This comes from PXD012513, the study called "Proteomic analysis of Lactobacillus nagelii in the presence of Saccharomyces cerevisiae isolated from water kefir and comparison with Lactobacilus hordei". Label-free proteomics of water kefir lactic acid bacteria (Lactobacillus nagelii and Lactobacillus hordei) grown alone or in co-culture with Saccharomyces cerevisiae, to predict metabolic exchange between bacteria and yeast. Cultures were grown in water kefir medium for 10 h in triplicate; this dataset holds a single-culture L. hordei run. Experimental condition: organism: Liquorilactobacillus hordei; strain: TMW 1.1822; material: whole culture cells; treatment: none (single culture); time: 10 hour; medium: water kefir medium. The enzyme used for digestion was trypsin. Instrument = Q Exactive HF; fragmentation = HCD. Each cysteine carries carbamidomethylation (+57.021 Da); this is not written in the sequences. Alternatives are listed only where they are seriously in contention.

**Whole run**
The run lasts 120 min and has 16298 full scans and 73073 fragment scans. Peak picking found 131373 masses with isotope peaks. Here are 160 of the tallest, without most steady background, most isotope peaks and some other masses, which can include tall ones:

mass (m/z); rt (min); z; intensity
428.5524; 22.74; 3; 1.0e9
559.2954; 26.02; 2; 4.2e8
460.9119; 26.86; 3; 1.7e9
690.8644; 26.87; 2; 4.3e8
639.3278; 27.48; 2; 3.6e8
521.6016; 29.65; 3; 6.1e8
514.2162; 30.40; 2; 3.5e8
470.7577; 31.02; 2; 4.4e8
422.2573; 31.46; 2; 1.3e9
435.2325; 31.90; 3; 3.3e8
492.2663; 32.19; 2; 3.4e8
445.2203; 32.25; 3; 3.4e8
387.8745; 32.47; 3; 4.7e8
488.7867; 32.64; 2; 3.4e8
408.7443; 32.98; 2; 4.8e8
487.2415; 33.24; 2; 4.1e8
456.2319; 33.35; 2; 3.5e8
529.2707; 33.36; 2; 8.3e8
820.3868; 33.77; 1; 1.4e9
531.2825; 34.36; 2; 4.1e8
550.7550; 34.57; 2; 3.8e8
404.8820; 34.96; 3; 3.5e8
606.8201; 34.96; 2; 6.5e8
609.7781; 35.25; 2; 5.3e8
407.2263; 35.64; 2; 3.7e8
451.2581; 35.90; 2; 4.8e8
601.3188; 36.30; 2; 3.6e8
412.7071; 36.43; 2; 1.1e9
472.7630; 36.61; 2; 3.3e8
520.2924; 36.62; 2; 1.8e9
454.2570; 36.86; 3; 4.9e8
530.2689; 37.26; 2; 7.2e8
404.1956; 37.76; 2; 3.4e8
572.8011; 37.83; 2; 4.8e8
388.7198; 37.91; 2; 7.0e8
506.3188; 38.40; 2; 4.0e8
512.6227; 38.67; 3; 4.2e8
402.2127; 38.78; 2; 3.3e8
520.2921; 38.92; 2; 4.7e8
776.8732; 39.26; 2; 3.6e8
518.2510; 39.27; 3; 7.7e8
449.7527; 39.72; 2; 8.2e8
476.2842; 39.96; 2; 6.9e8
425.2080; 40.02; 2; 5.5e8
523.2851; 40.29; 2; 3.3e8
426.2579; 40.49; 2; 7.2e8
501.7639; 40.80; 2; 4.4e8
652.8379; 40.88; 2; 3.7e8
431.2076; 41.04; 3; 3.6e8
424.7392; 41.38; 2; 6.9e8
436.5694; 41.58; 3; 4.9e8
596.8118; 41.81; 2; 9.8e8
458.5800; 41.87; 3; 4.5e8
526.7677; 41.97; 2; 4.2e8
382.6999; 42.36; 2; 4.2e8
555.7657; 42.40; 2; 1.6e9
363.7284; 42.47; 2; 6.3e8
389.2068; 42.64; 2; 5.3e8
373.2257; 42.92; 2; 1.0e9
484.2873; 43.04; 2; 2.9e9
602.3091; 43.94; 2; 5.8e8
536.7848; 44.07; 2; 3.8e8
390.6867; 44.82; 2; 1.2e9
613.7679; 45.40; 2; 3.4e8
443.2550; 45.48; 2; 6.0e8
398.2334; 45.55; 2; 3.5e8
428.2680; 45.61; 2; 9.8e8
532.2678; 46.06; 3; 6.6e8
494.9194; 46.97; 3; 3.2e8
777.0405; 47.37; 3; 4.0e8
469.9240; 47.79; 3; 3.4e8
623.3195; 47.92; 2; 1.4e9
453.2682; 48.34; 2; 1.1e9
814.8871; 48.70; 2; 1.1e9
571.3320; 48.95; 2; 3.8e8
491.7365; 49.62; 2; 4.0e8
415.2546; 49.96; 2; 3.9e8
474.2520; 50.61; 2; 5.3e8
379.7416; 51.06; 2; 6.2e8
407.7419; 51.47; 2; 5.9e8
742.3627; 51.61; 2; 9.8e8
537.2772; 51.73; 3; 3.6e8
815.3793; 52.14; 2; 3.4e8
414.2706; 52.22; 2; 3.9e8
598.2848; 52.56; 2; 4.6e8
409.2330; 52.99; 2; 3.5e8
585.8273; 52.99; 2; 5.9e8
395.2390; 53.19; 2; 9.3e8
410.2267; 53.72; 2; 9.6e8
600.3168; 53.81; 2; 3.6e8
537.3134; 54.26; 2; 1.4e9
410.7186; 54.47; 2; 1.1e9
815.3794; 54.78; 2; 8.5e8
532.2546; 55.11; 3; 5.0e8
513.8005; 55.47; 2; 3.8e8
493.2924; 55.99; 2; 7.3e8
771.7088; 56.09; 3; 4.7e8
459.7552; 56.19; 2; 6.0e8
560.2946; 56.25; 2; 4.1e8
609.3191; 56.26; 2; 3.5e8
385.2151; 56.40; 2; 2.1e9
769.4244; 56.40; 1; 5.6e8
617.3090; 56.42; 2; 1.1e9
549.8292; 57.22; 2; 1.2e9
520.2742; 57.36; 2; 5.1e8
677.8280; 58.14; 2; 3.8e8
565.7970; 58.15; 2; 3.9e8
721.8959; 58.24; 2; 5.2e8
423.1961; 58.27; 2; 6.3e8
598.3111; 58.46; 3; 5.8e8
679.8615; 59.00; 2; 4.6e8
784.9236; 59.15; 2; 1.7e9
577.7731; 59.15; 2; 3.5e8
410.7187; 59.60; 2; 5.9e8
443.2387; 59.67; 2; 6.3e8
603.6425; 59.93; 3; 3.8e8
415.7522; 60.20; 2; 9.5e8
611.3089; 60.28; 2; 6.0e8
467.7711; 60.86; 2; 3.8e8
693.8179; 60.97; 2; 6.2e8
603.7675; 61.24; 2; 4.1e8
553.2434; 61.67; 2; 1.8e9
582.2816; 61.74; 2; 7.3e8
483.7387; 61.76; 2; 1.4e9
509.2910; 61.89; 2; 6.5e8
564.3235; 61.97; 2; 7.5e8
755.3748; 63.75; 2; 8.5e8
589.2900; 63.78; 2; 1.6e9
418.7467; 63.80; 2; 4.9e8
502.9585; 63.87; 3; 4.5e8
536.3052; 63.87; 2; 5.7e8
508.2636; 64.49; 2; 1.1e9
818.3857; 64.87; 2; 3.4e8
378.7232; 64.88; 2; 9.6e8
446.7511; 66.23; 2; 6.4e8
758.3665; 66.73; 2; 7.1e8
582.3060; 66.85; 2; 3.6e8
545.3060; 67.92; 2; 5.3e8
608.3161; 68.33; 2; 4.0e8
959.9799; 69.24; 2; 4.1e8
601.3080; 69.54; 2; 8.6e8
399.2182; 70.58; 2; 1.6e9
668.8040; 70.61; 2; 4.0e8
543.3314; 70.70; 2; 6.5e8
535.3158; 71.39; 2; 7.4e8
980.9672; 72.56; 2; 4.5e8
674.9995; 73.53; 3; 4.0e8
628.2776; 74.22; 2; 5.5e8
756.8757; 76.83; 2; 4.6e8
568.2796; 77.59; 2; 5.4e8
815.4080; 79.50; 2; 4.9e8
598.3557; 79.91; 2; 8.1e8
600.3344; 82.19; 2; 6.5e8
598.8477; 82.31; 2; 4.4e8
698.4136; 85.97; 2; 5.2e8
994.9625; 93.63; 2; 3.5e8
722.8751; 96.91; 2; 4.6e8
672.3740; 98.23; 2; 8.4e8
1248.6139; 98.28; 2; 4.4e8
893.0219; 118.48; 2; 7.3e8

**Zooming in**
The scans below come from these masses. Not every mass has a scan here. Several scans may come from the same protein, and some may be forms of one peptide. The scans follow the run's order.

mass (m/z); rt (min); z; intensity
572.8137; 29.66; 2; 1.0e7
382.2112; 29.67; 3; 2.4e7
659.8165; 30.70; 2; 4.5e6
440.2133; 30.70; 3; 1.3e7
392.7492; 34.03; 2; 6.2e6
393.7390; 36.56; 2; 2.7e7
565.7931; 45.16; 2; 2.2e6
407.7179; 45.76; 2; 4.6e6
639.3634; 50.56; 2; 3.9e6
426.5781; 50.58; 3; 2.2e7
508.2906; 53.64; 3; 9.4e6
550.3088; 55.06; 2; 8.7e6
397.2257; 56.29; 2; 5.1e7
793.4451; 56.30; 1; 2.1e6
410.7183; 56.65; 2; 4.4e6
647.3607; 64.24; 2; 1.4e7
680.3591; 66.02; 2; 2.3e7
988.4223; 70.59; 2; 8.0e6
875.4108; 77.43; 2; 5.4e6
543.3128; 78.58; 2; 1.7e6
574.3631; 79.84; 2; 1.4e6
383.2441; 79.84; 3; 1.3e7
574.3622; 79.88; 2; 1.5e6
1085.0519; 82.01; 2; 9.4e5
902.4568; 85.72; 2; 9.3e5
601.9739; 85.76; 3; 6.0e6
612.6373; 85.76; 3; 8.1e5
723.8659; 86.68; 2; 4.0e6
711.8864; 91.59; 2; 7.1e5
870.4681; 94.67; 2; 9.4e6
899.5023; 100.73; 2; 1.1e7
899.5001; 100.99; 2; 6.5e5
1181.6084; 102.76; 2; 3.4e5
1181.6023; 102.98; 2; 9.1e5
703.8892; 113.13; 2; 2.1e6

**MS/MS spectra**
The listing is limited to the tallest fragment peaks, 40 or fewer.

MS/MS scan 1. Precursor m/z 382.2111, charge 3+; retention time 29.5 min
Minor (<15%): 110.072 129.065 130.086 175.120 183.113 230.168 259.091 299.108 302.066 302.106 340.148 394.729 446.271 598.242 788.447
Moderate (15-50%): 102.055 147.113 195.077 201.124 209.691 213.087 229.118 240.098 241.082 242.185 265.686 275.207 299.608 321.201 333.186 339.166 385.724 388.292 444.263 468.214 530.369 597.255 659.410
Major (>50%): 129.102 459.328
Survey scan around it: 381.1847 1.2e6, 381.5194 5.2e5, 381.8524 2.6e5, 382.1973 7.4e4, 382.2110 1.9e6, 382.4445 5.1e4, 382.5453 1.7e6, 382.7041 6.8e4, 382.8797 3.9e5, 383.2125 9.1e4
Top hit: QEVEEAALKK
Confidence: very high, 99%
Fragment ions:
E immonium 102.06
y1-H2O 129.10
y1-NH3 130.09
y1 147.11
internal EV-CO 201.12
internal EV 229.12
y4++ 230.17
b2-H2O 240.10
b2-NH3 241.08
internal LK 242.19
internal EE 259.09
y5++ 265.69
y2 275.21
y6-H2O++ 321.20
b3-H2O 339.17
b3-NH3 340.15
y7-H2O++ 385.72
y3 388.29
y7++ 394.73
y8++ 444.26
y4 459.33
y5 530.37
b5-H2O 597.26
y6 659.41
y7 788.45

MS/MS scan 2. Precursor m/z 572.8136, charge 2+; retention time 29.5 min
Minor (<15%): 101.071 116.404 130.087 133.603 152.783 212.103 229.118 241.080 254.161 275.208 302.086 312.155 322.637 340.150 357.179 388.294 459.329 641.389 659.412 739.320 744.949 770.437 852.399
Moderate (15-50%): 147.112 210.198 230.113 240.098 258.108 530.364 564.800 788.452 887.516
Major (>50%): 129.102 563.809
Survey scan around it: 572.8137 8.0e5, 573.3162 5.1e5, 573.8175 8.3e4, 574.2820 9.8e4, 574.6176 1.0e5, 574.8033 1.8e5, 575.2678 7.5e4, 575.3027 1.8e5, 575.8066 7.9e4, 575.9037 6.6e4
Same neutral mass as scan 1, at another charge and at about the same time. Recurring here: that scan's y1, y2, y3, y4, y5, y6 and y7.
Top hit: QEVEEAALKK
Confidence: very high, 99%
Fragment ions:
a1 101.07
y1-H2O 129.10
y1-NH3 130.09
y1 147.11
internal EV 229.12
a2 230.11
b2-H2O 240.10
b2-NH3 241.08
b2 258.11
y2 275.21
b3-NH3 340.15
b3 357.18
y3 388.29
y4 459.33
y5 530.36
prec-H2O++ 563.81
y6-H2O 641.39
y6 659.41
b7-H2O 739.32
y7-H2O 770.44
y7 788.45
b8-H2O 852.40
y8 887.52

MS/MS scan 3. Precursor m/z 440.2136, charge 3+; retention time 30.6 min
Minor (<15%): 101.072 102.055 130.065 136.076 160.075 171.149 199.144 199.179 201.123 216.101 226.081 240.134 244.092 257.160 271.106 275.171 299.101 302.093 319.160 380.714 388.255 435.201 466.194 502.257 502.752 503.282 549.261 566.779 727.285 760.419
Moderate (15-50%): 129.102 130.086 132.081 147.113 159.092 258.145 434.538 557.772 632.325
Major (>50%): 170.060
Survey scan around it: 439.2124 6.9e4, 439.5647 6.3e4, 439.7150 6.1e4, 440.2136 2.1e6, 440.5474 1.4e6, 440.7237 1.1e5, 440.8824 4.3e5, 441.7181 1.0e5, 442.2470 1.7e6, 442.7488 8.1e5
Top hit: WENEKEDIQK
Confidence: very high, 99%
Fragment ions:
Q immonium 101.07
E immonium 102.06
y1-H2O 129.10
y1-NH3 130.09
y1 147.11
W immonium 159.09
internal EN-H2O 226.08
internal EN 244.09
y2-H2O 257.16
y2-NH3 258.15
y2 275.17
y6++ 380.71
y3 388.26
prec-NH3+++ 434.54
b7++ 466.19
y8++ 502.26
y4 503.28
y9-H2O++ 557.77
y9++ 566.78
y5 632.33
y6 760.42

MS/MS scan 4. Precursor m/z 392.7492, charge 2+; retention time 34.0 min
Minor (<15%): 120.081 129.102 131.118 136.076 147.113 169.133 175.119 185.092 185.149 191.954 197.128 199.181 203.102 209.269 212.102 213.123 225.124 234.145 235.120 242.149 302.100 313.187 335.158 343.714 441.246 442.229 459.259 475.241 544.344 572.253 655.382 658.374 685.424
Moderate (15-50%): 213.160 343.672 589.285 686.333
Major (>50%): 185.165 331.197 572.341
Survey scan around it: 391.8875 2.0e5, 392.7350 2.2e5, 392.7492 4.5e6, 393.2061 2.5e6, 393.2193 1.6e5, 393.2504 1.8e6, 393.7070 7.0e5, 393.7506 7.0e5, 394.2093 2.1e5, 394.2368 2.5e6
Top hit: VIIQPSK
Confidence: very high, 99%
Fragment ions:
y1-H2O 129.10
y1 147.11
internal PS 185.09
a2 185.17
b2 213.16
y2 234.15
internal IQ 242.15
y3-H2O 313.19
y3 331.20
y4-H2O 441.25
y4-NH3 442.23
y4 459.26
y5 572.34
y6 685.42

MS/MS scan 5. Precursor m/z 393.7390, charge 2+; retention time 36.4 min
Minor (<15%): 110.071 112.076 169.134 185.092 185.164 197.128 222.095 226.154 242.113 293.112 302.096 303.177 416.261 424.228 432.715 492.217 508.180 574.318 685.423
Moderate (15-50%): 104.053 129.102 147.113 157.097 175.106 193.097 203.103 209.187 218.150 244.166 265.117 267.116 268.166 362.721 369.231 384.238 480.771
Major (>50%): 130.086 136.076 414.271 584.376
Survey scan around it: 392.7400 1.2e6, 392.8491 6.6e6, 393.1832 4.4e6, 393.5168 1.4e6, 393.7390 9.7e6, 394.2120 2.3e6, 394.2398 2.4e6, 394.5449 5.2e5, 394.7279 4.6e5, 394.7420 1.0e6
Top hit: TTGIPVAK
Confidence: very high, 99%
Fragment ions:
y1-H2O 129.10
y1-NH3 130.09
y1 147.11
internal PV-CO 169.13
a2 175.11
b2-H2O 185.09
internal PV 197.13
b2 203.10
y2 218.15
b3-H2O 242.11
internal GIP 268.17
y4 414.27
y6 584.38
y7 685.42

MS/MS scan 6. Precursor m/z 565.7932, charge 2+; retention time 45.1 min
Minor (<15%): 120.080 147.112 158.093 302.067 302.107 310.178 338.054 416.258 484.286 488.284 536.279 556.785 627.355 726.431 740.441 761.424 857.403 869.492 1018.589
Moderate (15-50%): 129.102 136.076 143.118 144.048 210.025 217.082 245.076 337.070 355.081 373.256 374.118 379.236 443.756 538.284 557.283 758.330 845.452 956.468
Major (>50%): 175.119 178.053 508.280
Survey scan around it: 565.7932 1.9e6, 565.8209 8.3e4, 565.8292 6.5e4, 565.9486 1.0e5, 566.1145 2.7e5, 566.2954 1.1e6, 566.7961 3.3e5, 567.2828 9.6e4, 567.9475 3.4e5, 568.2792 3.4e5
Top hit: DEEIRDVVR
Confidence: very high, 99%
Fragment ions:
y1-NH3 158.09
y1 175.12
a2 217.08
b2 245.08
y3 373.26
b3 374.12
y6++ 379.24
y7++ 443.76
internal IRDV 484.29
y4 488.28
y8++ 508.28
prec-H2O++ 556.79
prec-NH3++ 557.28
y5-NH3 627.36
y6-NH3 740.44
b6 758.33
b7 857.40
y7-NH3 869.49
b8 956.47

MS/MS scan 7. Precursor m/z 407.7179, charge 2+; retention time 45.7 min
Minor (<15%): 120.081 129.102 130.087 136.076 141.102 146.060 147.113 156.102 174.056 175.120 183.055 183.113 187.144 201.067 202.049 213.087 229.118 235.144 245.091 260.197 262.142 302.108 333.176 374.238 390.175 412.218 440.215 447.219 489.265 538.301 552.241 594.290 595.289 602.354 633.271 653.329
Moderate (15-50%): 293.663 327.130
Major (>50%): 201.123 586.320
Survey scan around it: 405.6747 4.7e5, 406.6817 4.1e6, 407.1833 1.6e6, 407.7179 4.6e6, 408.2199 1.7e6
Top hit: DIPDNLK
Confidence: high, 90%
Fragment ions:
y1-H2O 129.10
y1-NH3 130.09
y1 147.11
a2 201.12
internal PD 213.09
b2 229.12
y2 260.20
y5++ 293.66
internal PDN 327.13
y3 374.24
internal IPDN 440.22
y4 489.27
y5 586.32

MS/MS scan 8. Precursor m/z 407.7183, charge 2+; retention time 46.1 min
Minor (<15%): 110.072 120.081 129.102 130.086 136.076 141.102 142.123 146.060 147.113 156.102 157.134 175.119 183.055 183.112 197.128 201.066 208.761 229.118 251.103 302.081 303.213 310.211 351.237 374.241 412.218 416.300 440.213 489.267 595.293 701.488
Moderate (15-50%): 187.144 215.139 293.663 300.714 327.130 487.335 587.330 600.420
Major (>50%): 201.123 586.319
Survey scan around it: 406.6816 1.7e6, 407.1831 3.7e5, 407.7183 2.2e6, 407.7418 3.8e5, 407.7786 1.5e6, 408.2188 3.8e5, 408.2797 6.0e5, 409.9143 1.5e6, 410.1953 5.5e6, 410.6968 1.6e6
The same precursor as scan 7 and at about the same time. The peaks in common include that scan's b2, y1, y3, y4, y5 and y5++.
Top hit: DIPDNLK
Confidence: moderate, 70%
Fragment ions:
y1-H2O 129.10
y1-NH3 130.09
y1 147.11
a2 201.12
b2 229.12
y5++ 293.66
internal PDN 327.13
y3 374.24
internal IPDN 440.21
y4 489.27
y5 586.32

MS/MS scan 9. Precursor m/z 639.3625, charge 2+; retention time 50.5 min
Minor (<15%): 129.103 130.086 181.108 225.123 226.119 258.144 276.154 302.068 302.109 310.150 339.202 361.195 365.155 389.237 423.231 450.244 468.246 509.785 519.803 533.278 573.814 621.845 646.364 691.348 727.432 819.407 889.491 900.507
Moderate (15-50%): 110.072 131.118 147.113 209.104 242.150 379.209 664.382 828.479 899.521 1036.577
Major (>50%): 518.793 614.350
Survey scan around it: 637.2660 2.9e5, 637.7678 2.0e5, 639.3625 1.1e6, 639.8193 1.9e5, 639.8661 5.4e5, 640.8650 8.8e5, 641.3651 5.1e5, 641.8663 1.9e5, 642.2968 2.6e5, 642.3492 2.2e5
Top hit: LQHATIPQIEK
Confidence: very high, 99%
Fragment ions:
H immonium 110.07
y1-H2O 129.10
y1-NH3 130.09
y1 147.11
internal HA-CO 181.11
internal HA 209.10
b2-NH3 225.12
internal PQ 226.12
b2 242.15
y2-H2O 258.14
y2 276.15
internal HAT 310.15
internal IPQ 339.20
b3-H2O 361.20
b3 379.21
y3 389.24
b4 450.24
internal PQIE 468.25
y9-H2O++ 509.79
y9++ 518.79
b5-H2O 533.28
y10-H2O++ 573.81
y5 614.35
b6-H2O 646.36
b6 664.38
y6 727.43
y7 828.48
b8 889.49
y8 899.52
y9 1036.58

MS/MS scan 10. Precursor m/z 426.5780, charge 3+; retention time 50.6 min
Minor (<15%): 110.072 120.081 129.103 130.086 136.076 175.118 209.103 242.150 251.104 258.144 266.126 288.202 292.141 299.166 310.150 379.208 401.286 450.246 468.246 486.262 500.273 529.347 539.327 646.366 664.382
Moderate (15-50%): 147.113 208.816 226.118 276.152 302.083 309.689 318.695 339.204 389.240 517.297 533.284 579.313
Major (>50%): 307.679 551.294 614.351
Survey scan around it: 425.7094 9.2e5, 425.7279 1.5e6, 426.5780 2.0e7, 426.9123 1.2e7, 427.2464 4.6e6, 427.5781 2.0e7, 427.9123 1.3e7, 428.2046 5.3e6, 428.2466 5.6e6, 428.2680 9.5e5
The same neutral mass as scan 9, in a different charge state and at about the same time. Recurring here: scan 9's b2, b3, b4, b6, y1, y2, y3 and y5.
Top hit: LQHATIPQIEK
Confidence: very high, 99%
Fragment ions:
H immonium 110.07
y1-H2O 129.10
y1-NH3 130.09
y1 147.11
internal HA 209.10
internal PQ 226.12
b2 242.15
y2-H2O 258.14
internal QH 266.13
y2 276.15
internal HAT-H2O 292.14
y5-NH3++ 299.17
y5++ 307.68
internal HAT 310.15
internal IPQ 339.20
b3 379.21
y3 389.24
b4 450.25
internal PQIE 468.25
y4-NH3 500.27
y4 517.30
b5-H2O 533.28
b5 551.29
y5 614.35
b6-H2O 646.37
b6 664.38

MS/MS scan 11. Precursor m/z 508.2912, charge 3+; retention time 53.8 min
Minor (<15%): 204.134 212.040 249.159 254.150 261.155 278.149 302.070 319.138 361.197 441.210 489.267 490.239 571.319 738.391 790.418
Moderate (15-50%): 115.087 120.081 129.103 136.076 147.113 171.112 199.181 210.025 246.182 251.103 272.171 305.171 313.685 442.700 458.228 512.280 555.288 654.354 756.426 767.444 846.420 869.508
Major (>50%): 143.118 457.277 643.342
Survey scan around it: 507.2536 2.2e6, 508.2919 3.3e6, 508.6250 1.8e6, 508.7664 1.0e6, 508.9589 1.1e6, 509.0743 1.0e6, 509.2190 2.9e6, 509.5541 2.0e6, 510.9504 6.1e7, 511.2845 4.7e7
Top hit: TKNNPVLLGEPGVGK
Confidence: low, 50%
Competing matches: TKNNPVLIGEPGVGK - low, 50%
Fragment ions under the best match:
y1-H2O 129.10
internal LG-CO 143.12
y1 147.11
internal LG 171.11
y2 204.13
internal PGV 254.15
b5++ 278.15
b4-NH3 441.21
y5 457.28
b5 555.29
y7 643.34
b6 654.35
y8 756.43
b7 767.44
y9 869.51

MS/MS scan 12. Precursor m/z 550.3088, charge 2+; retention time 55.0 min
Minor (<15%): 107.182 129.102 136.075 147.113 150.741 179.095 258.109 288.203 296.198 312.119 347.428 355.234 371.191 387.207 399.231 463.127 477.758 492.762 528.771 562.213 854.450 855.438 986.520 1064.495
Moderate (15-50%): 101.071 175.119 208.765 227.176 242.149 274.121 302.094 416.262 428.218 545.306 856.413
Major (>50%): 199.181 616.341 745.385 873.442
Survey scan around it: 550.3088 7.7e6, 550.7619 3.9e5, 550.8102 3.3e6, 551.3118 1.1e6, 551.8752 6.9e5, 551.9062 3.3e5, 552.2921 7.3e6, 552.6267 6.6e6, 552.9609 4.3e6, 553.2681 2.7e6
Top hit: LLQEAEQLR
Confidence: very high, 99%
Fragment ions:
Q immonium 101.07
y1 175.12
a2 199.18
b2 227.18
internal LQ 242.15
internal QE 258.11
y2 288.20
b3 355.23
internal LQE 371.19
y3-NH3 399.23
y3 416.26
y7-H2O++ 428.22
y4 545.31
y5 616.34
y6 745.39
y7-H2O 855.44
y7-NH3 856.41
y7 873.44
y8 986.52

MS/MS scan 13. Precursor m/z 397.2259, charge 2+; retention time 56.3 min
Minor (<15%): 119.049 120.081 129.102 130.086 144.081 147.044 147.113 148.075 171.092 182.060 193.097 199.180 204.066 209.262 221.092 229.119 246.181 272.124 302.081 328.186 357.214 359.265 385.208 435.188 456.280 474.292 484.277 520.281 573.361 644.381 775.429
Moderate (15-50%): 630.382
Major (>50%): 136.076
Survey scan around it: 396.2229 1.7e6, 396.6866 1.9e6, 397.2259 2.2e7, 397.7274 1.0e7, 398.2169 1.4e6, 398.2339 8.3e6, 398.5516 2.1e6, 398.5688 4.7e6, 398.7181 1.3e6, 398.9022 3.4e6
Top hit: YGVDLVK
Confidence: very high, 99%
Fragment ions:
y1-H2O 129.10
y1-NH3 130.09
Y immonium 136.08
y1 147.11
a2 193.10
b2 221.09
internal DL 229.12
y2 246.18
internal GVD 272.12
internal VDL 328.19
y3 359.27
internal GVDL 385.21
b4 435.19
y4-H2O 456.28
y4 474.29
y5 573.36
y6 630.38

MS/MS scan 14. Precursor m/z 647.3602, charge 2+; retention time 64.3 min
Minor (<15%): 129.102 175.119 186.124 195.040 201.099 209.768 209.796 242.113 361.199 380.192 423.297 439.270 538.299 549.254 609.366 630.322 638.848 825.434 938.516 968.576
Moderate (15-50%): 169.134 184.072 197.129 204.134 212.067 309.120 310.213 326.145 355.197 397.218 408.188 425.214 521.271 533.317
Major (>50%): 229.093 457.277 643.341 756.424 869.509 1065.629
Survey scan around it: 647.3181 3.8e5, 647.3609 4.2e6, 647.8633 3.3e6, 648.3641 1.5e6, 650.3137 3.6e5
Top hit: NNPVLLGEPGVGK
Confidence: low, 50%
Competing matches: NNPVLIGEPGVGK - low, 50%
Fragment ions under the best match:
y1-H2O 129.10
internal PV-CO 169.13
y2-H2O 186.12
internal PV 197.13
a2 201.10
y2 204.13
b2-NH3 212.07
b2 229.09
b3-NH3 309.12
internal PVL 310.21
b3 326.15
a4 397.22
b4-NH3 408.19
internal PVLL 423.30
b4 425.21
y5 457.28
b5-NH3 521.27
y11++ 533.32
b5 538.30
prec-NH3++ 638.85
y7 643.34
y8 756.42
y9 869.51
y10 968.58
y11 1065.63

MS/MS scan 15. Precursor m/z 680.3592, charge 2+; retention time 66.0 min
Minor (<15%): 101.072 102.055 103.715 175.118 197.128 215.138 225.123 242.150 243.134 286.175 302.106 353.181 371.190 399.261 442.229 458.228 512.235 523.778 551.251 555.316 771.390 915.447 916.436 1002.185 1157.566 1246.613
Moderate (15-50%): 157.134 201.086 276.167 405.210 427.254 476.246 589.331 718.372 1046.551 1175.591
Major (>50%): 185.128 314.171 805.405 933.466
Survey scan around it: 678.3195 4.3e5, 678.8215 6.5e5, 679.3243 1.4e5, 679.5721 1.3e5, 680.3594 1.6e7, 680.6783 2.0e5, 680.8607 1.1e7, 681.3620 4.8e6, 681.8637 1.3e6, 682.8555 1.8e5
Top hit: LAELQSELAETR
Confidence: very high, 99%
Fragment ions:
Q immonium 101.07
E immonium 102.06
a2 157.13
y1 175.12
b2 185.13
internal AE 201.09
internal EL-CO 215.14
internal EL-H2O 225.12
internal LQ 242.15
internal EL 243.13
y2 276.17
a3 286.18
b3 314.17
internal ELQ-H2O 353.18
internal ELQ 371.19
a4 399.26
y3 405.21
b4 427.25
internal AELQ 442.23
internal ELQS 458.23
y4 476.25
y9++ 523.78
b5 555.32
y5 589.33
y6 718.37
b7 771.39
y7 805.41
y8-H2O 915.45
y8-NH3 916.44
y8 933.47
y9 1046.55
y10 1175.59

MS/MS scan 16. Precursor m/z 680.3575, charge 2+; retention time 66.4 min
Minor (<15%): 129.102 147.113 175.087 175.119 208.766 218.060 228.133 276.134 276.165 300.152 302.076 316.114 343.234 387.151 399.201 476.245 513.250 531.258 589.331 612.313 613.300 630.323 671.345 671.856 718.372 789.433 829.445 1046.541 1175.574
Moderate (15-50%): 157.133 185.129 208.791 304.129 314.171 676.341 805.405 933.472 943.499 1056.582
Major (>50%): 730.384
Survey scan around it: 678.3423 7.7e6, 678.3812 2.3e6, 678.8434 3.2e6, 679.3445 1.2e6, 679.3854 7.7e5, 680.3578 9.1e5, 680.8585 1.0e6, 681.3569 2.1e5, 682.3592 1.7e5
Same precursor as scan 15 and at about the same time. The peaks in common include scan 15's y2, y4, y5, y6, y7, y8, y9 and y10.
Top hit: LAELQSELAETR
Confidence: very high, 99%
Fragment ions:
a2 157.13
y1 175.12
b2 185.13
y2 276.17
b3 314.17
y4 476.25
y5 589.33
prec-H2O++ 671.35
y6 718.37
y7 805.41
y8 933.47
y9 1046.54
y10 1175.57

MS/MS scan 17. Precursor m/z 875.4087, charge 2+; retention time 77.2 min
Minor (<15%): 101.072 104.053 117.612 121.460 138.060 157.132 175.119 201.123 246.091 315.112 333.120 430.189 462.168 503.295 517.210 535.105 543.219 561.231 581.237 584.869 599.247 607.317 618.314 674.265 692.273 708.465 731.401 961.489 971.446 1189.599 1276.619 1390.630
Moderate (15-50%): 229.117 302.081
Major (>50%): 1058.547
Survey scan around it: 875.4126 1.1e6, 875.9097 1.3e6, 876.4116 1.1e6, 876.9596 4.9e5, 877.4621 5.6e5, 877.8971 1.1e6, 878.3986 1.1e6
Top hit: VEMNSMPTELDQVTR
Confidence: very high, 99%
Fragment ions:
Q immonium 101.07
M immonium 104.05
y1 175.12
a2 201.12
b2 229.12
internal MN 246.09
internal MNS-H2O 315.11
internal MNS 333.12
internal EMNS 462.17
y4 503.30
b5-H2O 543.22
b5 561.23
y5 618.31
b6-H2O 674.27
b6 692.27
y6 731.40
y8 961.49
y9 1058.55
y10 1189.60
y11 1276.62

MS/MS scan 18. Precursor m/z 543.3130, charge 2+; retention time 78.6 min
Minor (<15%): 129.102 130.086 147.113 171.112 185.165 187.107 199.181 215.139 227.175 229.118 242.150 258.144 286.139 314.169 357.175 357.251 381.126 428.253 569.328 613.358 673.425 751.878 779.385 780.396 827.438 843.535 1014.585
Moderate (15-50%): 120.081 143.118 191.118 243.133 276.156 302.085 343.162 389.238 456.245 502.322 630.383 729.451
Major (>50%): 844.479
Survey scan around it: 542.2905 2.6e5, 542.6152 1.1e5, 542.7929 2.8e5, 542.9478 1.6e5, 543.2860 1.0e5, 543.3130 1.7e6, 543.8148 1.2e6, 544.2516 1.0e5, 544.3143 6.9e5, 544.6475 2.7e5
Top hit: AGIDVQLLEK
Confidence: very high, 99%
Fragment ions:
y1-H2O 129.10
y1-NH3 130.09
internal GI-CO 143.12
y1 147.11
internal GI 171.11
internal LL-CO 199.18
internal LE-CO 215.14
internal LL 227.18
internal ID 229.12
b3 242.15
internal LE 243.13
y2-H2O 258.14
y2 276.16
internal GID 286.14
internal DVQ 343.16
b4 357.18
y3 389.24
a5 428.25
b5 456.25
y4 502.32
y5-NH3 613.36
y5 630.38
y6 729.45
y7 844.48
y9 1014.59

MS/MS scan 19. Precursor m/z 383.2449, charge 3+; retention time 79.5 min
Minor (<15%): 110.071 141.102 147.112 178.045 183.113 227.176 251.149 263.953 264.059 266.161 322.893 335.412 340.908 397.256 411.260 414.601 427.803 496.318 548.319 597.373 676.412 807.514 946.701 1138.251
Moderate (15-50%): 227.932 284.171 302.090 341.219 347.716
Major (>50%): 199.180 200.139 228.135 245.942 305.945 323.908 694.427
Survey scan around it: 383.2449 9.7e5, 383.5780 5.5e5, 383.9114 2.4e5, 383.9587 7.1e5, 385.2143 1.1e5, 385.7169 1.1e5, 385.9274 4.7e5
Top hit: LLNLPTVLHK
Confidence: very high, 99%
Fragment ions:
H immonium 110.07
y1 147.11
a2 199.18
b2 227.18
y2-H2O 266.16
y2 284.17
b3 341.22
y6++ 347.72
y3 397.26
internal LPTV 411.26
y4 496.32
internal PTVLH 548.32
y5 597.37
y6-H2O 676.41
y6 694.43
y7 807.51

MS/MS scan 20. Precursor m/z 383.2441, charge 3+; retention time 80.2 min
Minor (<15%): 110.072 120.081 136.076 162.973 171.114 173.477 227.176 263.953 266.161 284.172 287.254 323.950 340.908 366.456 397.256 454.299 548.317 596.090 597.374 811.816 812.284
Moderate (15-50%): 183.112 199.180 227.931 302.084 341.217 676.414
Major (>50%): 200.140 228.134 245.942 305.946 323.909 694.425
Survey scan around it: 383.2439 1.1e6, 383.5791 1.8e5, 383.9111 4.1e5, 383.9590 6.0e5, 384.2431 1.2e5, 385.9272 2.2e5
The same precursor as scan 19. Recurring here: that scan's b2, b3, y2, y3, y5 and y6.
Top hit: LLNLPTVLHK
Confidence: very high, 99%
Fragment ions:
H immonium 110.07
a2 199.18
b2 227.18
y2-H2O 266.16
y2 284.17
b3 341.22
y3 397.26
b4 454.30
internal PTVLH 548.32
y5 597.37
y6-H2O 676.41
y6 694.43

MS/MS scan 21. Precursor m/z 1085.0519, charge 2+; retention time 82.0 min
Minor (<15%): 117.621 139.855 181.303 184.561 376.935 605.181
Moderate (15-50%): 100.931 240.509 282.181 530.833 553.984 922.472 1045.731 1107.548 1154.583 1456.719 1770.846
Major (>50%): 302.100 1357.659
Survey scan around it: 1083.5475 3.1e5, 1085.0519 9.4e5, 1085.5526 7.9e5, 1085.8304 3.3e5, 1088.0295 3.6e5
Top hit: VSIVEGQVSYGQSFSQNLAR
Confidence: high, 90%
Fragment ions:
b3-H2O 282.18
y8 922.47
y10 1107.55
y12 1357.66
y13 1456.72
y16 1770.85

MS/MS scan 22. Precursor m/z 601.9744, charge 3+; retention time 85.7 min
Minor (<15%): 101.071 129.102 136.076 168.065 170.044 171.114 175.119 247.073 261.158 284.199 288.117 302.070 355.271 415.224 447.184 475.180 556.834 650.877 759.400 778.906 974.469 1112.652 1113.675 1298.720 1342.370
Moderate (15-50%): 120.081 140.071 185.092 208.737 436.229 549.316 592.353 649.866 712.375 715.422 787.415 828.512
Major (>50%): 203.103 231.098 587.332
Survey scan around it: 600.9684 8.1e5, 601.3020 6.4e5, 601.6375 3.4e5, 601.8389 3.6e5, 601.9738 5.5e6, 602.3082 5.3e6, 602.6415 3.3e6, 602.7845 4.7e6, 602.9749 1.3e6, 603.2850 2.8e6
Top hit: TEGSMDAGNLLKPMLAR
Confidence: very high, 99%
Fragment ions:
y1 175.12
a2 203.10
b2 231.10
internal MD 247.07
b3 288.12
internal LLK 355.27
y10++ 556.83
y5 587.33
y11++ 592.35
y12++ 649.87
y6 715.42
y15-NH3++ 778.91
y15++ 787.42
y7 828.51
y10 1112.65
y12 1298.72
Further peaks fit a co-eluting peptide: ETDFYLFNR, charge 2, m/z 602.79; its peaks: y3 436.23, y4 549.32, y5 712.38, y7 974.47

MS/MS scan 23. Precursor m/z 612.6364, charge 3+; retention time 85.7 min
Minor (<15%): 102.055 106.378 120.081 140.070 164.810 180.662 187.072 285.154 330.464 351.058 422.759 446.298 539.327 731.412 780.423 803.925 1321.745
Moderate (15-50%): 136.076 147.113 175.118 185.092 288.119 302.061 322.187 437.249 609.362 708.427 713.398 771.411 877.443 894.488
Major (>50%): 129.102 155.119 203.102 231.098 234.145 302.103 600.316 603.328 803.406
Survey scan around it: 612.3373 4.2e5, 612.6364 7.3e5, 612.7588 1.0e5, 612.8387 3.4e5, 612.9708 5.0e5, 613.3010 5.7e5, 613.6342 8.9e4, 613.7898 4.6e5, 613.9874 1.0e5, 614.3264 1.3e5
Against scan 22, this peptide measures about 31.99 Da heavier. The peaks in common include scan 22's b2, b3 and y1. Moved by the same mass, divided by the ion's charge: scan 22's y15++ to 803.41.
Top hit: TEGSM(ox)DAGNLLKPM(ox)LAR
Confidence: high, 90%
Fragment ions:
E immonium 102.06
y1 175.12
a2 203.10
b2 231.10
internal GNL 285.15
b3 288.12
y7++ 422.76
y5-CH4SO 539.33
y5 603.33
y6 731.41
y15-CH4SO++ 771.41
y15++ 803.41

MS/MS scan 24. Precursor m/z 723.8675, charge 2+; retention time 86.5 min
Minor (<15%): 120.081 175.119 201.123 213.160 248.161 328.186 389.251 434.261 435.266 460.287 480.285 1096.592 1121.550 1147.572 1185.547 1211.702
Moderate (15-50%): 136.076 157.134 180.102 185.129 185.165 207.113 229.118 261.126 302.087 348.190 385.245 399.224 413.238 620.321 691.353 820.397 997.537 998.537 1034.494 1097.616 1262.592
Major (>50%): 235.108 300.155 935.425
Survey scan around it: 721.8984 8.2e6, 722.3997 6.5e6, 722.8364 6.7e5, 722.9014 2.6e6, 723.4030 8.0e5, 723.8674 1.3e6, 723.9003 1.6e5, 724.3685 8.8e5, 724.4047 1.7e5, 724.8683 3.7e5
Top hit: AIDLVDEACATIR
Confidence: very high, 99%
Fragment ions:
a2 157.13
y1 175.12
b2 185.13
internal LV-CO 185.17
internal ID-CO 201.12
internal LV 213.16
internal ID 229.12
b3 300.16
internal DLV 328.19
a4 385.25
y3 389.25
b4 413.24
y4 460.29
y5 620.32
y6 691.35
y7 820.40
y8 935.43
y9 1034.49
y10 1147.57
y11 1262.59

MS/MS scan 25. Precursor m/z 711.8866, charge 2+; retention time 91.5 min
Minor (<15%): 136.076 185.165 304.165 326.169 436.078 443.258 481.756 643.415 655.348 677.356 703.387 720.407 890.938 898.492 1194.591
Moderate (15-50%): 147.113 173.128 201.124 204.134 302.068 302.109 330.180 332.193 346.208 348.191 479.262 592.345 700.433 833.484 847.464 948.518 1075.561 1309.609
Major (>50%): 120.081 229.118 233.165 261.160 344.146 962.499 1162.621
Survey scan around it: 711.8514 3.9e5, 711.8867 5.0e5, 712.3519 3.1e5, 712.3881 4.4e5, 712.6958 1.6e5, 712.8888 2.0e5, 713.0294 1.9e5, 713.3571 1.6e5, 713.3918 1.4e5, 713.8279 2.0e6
Top hit: IFSLDM(ox)GALIAGAK
Confidence: very high, 99%
Fragment ions:
F immonium 120.08
y1 147.11
y2-NH3 201.12
internal LD 229.12
a2 233.17
b2 261.16
b3-H2O 330.18
y4 346.21
b3 348.19
b4-H2O 443.26
y10++ 481.76
y7 643.42
y13++ 655.35
y8 700.43
prec-NH3++ 703.39
y9 847.46
y10 962.50
y11 1075.56
y12 1162.62

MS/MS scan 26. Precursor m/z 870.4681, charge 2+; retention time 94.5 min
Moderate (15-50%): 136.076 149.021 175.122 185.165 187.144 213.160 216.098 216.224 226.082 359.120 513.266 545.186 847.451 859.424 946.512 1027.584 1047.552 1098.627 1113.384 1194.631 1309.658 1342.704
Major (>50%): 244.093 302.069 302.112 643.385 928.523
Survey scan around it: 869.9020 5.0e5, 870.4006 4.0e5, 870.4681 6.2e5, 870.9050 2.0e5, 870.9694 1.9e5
Top hit: VIGQDEAVDAVANAVIR
Confidence: moderate, 65%
Competing matches: VIGQDEAVDAVANAVLR - very low, 35%
Fragment ions under the best match:
y1 175.12
a2 185.17
b2 213.16
b5 513.27
y6 643.39
y9 928.52
y10 1027.58
y11 1098.63
y13 1342.70

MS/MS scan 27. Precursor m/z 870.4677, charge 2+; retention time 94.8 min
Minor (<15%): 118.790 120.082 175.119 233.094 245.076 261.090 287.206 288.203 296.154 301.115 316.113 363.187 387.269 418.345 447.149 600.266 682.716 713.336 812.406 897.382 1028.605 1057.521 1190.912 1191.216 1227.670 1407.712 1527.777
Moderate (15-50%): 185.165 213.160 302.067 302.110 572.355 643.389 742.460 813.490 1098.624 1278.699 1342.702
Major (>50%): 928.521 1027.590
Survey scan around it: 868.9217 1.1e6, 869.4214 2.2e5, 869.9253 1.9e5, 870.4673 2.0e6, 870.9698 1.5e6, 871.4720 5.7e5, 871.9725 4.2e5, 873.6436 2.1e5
Top hit: VIGQDEAVDAVANAVIR
Confidence: moderate, 65%
Competing matches: VIGQDEAVDAVANAVLR - very low, 35%
Fragment ions under the best match:
y1 175.12
a2 185.17
b2 213.16
internal DE 245.08
y2 288.20
internal GQD 301.12
internal DEA 316.11
y3 387.27
y5 572.36
y6 643.39
y7 742.46
b8 812.41
y8 813.49
y9 928.52
y10 1027.59
y11 1098.62
y12 1227.67
y13 1342.70
y15 1527.78

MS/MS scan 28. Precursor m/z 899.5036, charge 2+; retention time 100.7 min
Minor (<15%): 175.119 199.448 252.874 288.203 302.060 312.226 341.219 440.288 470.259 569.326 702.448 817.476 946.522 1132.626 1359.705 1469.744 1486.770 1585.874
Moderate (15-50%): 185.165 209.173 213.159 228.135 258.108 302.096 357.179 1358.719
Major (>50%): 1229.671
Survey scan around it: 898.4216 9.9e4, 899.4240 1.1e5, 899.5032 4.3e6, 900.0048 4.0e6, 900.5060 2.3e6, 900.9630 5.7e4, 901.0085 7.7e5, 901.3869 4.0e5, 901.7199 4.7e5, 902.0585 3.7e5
Top hit: VLVQEPSVEDTISILR
Confidence: very high, 99%
Fragment ions:
y1 175.12
a2 185.17
b2 213.16
internal VQ 228.14
internal QE 258.11
y2 288.20
b3 312.23
internal LVQ 341.22
internal VQE 357.18
b4 440.29
internal LVQE 470.26
b5 569.33
y6 702.45
y7 817.48
y8 946.52
y10 1132.63
y11 1229.67
y12 1358.72
y13-NH3 1469.74
y13 1486.77

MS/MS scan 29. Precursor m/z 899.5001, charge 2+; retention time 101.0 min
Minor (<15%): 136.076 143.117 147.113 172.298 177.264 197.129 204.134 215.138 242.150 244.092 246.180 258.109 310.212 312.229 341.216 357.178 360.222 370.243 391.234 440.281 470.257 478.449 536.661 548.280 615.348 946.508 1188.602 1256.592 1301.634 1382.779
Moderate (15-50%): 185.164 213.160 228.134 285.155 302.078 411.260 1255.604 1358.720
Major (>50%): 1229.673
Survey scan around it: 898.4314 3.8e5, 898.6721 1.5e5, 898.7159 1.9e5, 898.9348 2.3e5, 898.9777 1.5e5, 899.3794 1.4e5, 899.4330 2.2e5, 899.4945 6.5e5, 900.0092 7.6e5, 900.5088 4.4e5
The same precursor as scan 28 and at about the same time. The peaks in common include that scan's b2, b3, b4, y8, y11 and y12.
Top hit: VLVQEPSVEDTISILR
Confidence: high, 90%
Fragment ions:
a2 185.16
b2 213.16
b3 312.23
internal VQE 357.18
b4 440.28
y11++ 615.35
y8 946.51
y11 1229.67
y12 1358.72

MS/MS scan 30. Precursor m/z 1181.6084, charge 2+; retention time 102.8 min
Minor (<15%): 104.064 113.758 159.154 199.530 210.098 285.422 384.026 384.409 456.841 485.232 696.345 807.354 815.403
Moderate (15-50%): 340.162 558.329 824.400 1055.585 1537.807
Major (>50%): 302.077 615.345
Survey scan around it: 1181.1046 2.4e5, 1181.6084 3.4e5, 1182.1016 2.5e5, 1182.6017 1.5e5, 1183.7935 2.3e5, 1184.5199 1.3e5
Top hit: AGLQDPNQPLGTFM(ox)FLGPTGVGK selected as M+1
Confidence: low, 60%
Fragment ions:
internal PNQ 340.16
b5 485.23
y6 558.33
y7 615.35
b7 696.35
b8-NH3 807.35
b8 824.40
y15 1537.81

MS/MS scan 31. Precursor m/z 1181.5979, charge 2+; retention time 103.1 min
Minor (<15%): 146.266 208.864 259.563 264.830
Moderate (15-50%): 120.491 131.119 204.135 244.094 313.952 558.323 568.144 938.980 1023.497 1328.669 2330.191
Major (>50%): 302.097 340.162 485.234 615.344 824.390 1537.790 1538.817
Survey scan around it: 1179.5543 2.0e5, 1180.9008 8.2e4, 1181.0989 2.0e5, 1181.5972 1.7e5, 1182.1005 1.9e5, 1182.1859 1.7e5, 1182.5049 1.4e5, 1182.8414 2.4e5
Top hit: AGLQDPNQPLGTFM(ox)FLGPTGVGK selected as M+1
Confidence: low, 60%
Fragment ions:
y2 204.14
internal QD 244.09
internal PNQ 340.16
b5 485.23
y6 558.32
y7 615.34
b8 824.39
y18++ 938.98
y15 1537.79

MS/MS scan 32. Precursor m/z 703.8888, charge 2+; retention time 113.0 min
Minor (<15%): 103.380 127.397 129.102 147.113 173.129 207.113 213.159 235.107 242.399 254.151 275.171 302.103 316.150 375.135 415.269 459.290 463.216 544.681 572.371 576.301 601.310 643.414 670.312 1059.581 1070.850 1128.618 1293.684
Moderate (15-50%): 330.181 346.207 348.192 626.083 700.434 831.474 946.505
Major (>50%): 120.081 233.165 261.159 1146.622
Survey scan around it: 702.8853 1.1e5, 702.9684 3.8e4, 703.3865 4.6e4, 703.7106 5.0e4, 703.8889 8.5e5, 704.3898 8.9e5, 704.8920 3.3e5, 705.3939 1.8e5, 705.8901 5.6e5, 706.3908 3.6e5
Against scan 25, the neutral mass is about 16.00 Da lighter. Shared peaks include scan 25's b2, b3, y1, y4, y7 and y8. Moved by the same mass: scan 25's y9 to 831.47, y10 to 946.51, y11 to 1059.58, y12 to 1146.62.
Top hit: IFSLDMGALIAGAK
Confidence: very high, 99%
Fragment ions:
F immonium 120.08
y1-H2O 129.10
y1 147.11
internal FS-CO 207.11
a2 233.17
internal FS 235.11
b2 261.16
y3 275.17
internal SLD 316.15
b3-H2O 330.18
y4 346.21
b3 348.19
internal DMGA 375.14
y5 459.29
internal FSLD 463.22
y6 572.37
b5 576.30
y7 643.41
y8 700.43
y9 831.47
y10 946.51
y11 1059.58
y12-H2O 1128.62
y12 1146.62
y13 1293.68

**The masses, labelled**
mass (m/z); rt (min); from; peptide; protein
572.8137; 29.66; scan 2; QEVEEAALKK; clpB
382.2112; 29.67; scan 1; QEVEEAALKK; clpB
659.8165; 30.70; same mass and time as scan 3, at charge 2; WENEKEDIQK; clpB
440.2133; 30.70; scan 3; WENEKEDIQK; clpB
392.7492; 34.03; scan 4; VIIQPSK; clpB
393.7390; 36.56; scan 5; TTGIPVAK; clpB
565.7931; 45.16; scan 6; DEEIRDVVR; clpB
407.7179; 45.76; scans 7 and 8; DIPDNLK; clpB
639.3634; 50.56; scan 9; LQHATIPQIEK; clpB
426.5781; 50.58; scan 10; LQHATIPQIEK; clpB
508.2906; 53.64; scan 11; TKNNPVLLGEPGVGK (I or L uncertain); clpB
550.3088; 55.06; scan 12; LLQEAEQLR; clpB
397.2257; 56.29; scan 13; YGVDLVK; clpB
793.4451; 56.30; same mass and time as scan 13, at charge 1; YGVDLVK; clpB
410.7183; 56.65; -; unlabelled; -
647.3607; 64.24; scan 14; NNPVLLGEPGVGK (I or L uncertain); clpB
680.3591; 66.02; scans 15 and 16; LAELQSELAETR; clpB
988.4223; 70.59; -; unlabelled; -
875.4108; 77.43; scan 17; VEMNSMPTELDQVTR; clpB
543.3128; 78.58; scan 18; AGIDVQLLEK; clpB
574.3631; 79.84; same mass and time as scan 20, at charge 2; LLNLPTVLHK; clpB
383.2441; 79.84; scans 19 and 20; LLNLPTVLHK; clpB
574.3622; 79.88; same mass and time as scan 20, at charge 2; LLNLPTVLHK; clpB
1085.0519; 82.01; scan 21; VSIVEGQVSYGQSFSQNLAR; clpB
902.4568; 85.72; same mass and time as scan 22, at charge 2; TEGSMDAGNLLKPMLAR; clpB
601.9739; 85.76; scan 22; TEGSMDAGNLLKPMLAR; clpB
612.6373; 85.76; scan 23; TEGSM(ox)DAGNLLKPM(ox)LAR; clpB
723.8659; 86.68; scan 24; AIDLVDEACATIR; clpB
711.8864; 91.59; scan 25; IFSLDM(ox)GALIAGAK; clpB
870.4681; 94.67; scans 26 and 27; VIGQDEAVDAVANAVIR (I or L uncertain); clpB
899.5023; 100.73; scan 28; VLVQEPSVEDTISILR; clpB
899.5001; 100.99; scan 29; VLVQEPSVEDTISILR; clpB
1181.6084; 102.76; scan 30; AGLQDPNQPLGTFM(ox)FLGPTGVGK selected as M+1 (uncertain); clpB, if the peptide is right
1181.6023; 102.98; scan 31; AGLQDPNQPLGTFM(ox)FLGPTGVGK selected as M+1 (uncertain); clpB, if the peptide is right
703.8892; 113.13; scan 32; IFSLDMGALIAGAK; clpB

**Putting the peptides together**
- Scans 1, 2, 3, 4, 5, 6, 7, 9, 10, 11, 12, 13, 14, 15, 16, 17, 18, 19, 20, 21, 22, 23, 24, 25, 26, 27, 28, 29 and 32: 21 peptides of Chaperone protein ClpB (clpB, A0A3Q8CCA7, Liquorilactobacillus hordei). These scans cover residues 37-43, 52-61, 70-98, 165-171, 185-193, 199-213, 228-234, 238-251, 290-306, 337-352, 391-418, 423-432, 442-453, 463-472, 502-512, 544-551, 560-569 and 571-587 of its 865 residues. Scans 8, 30 and 31 may belong here too.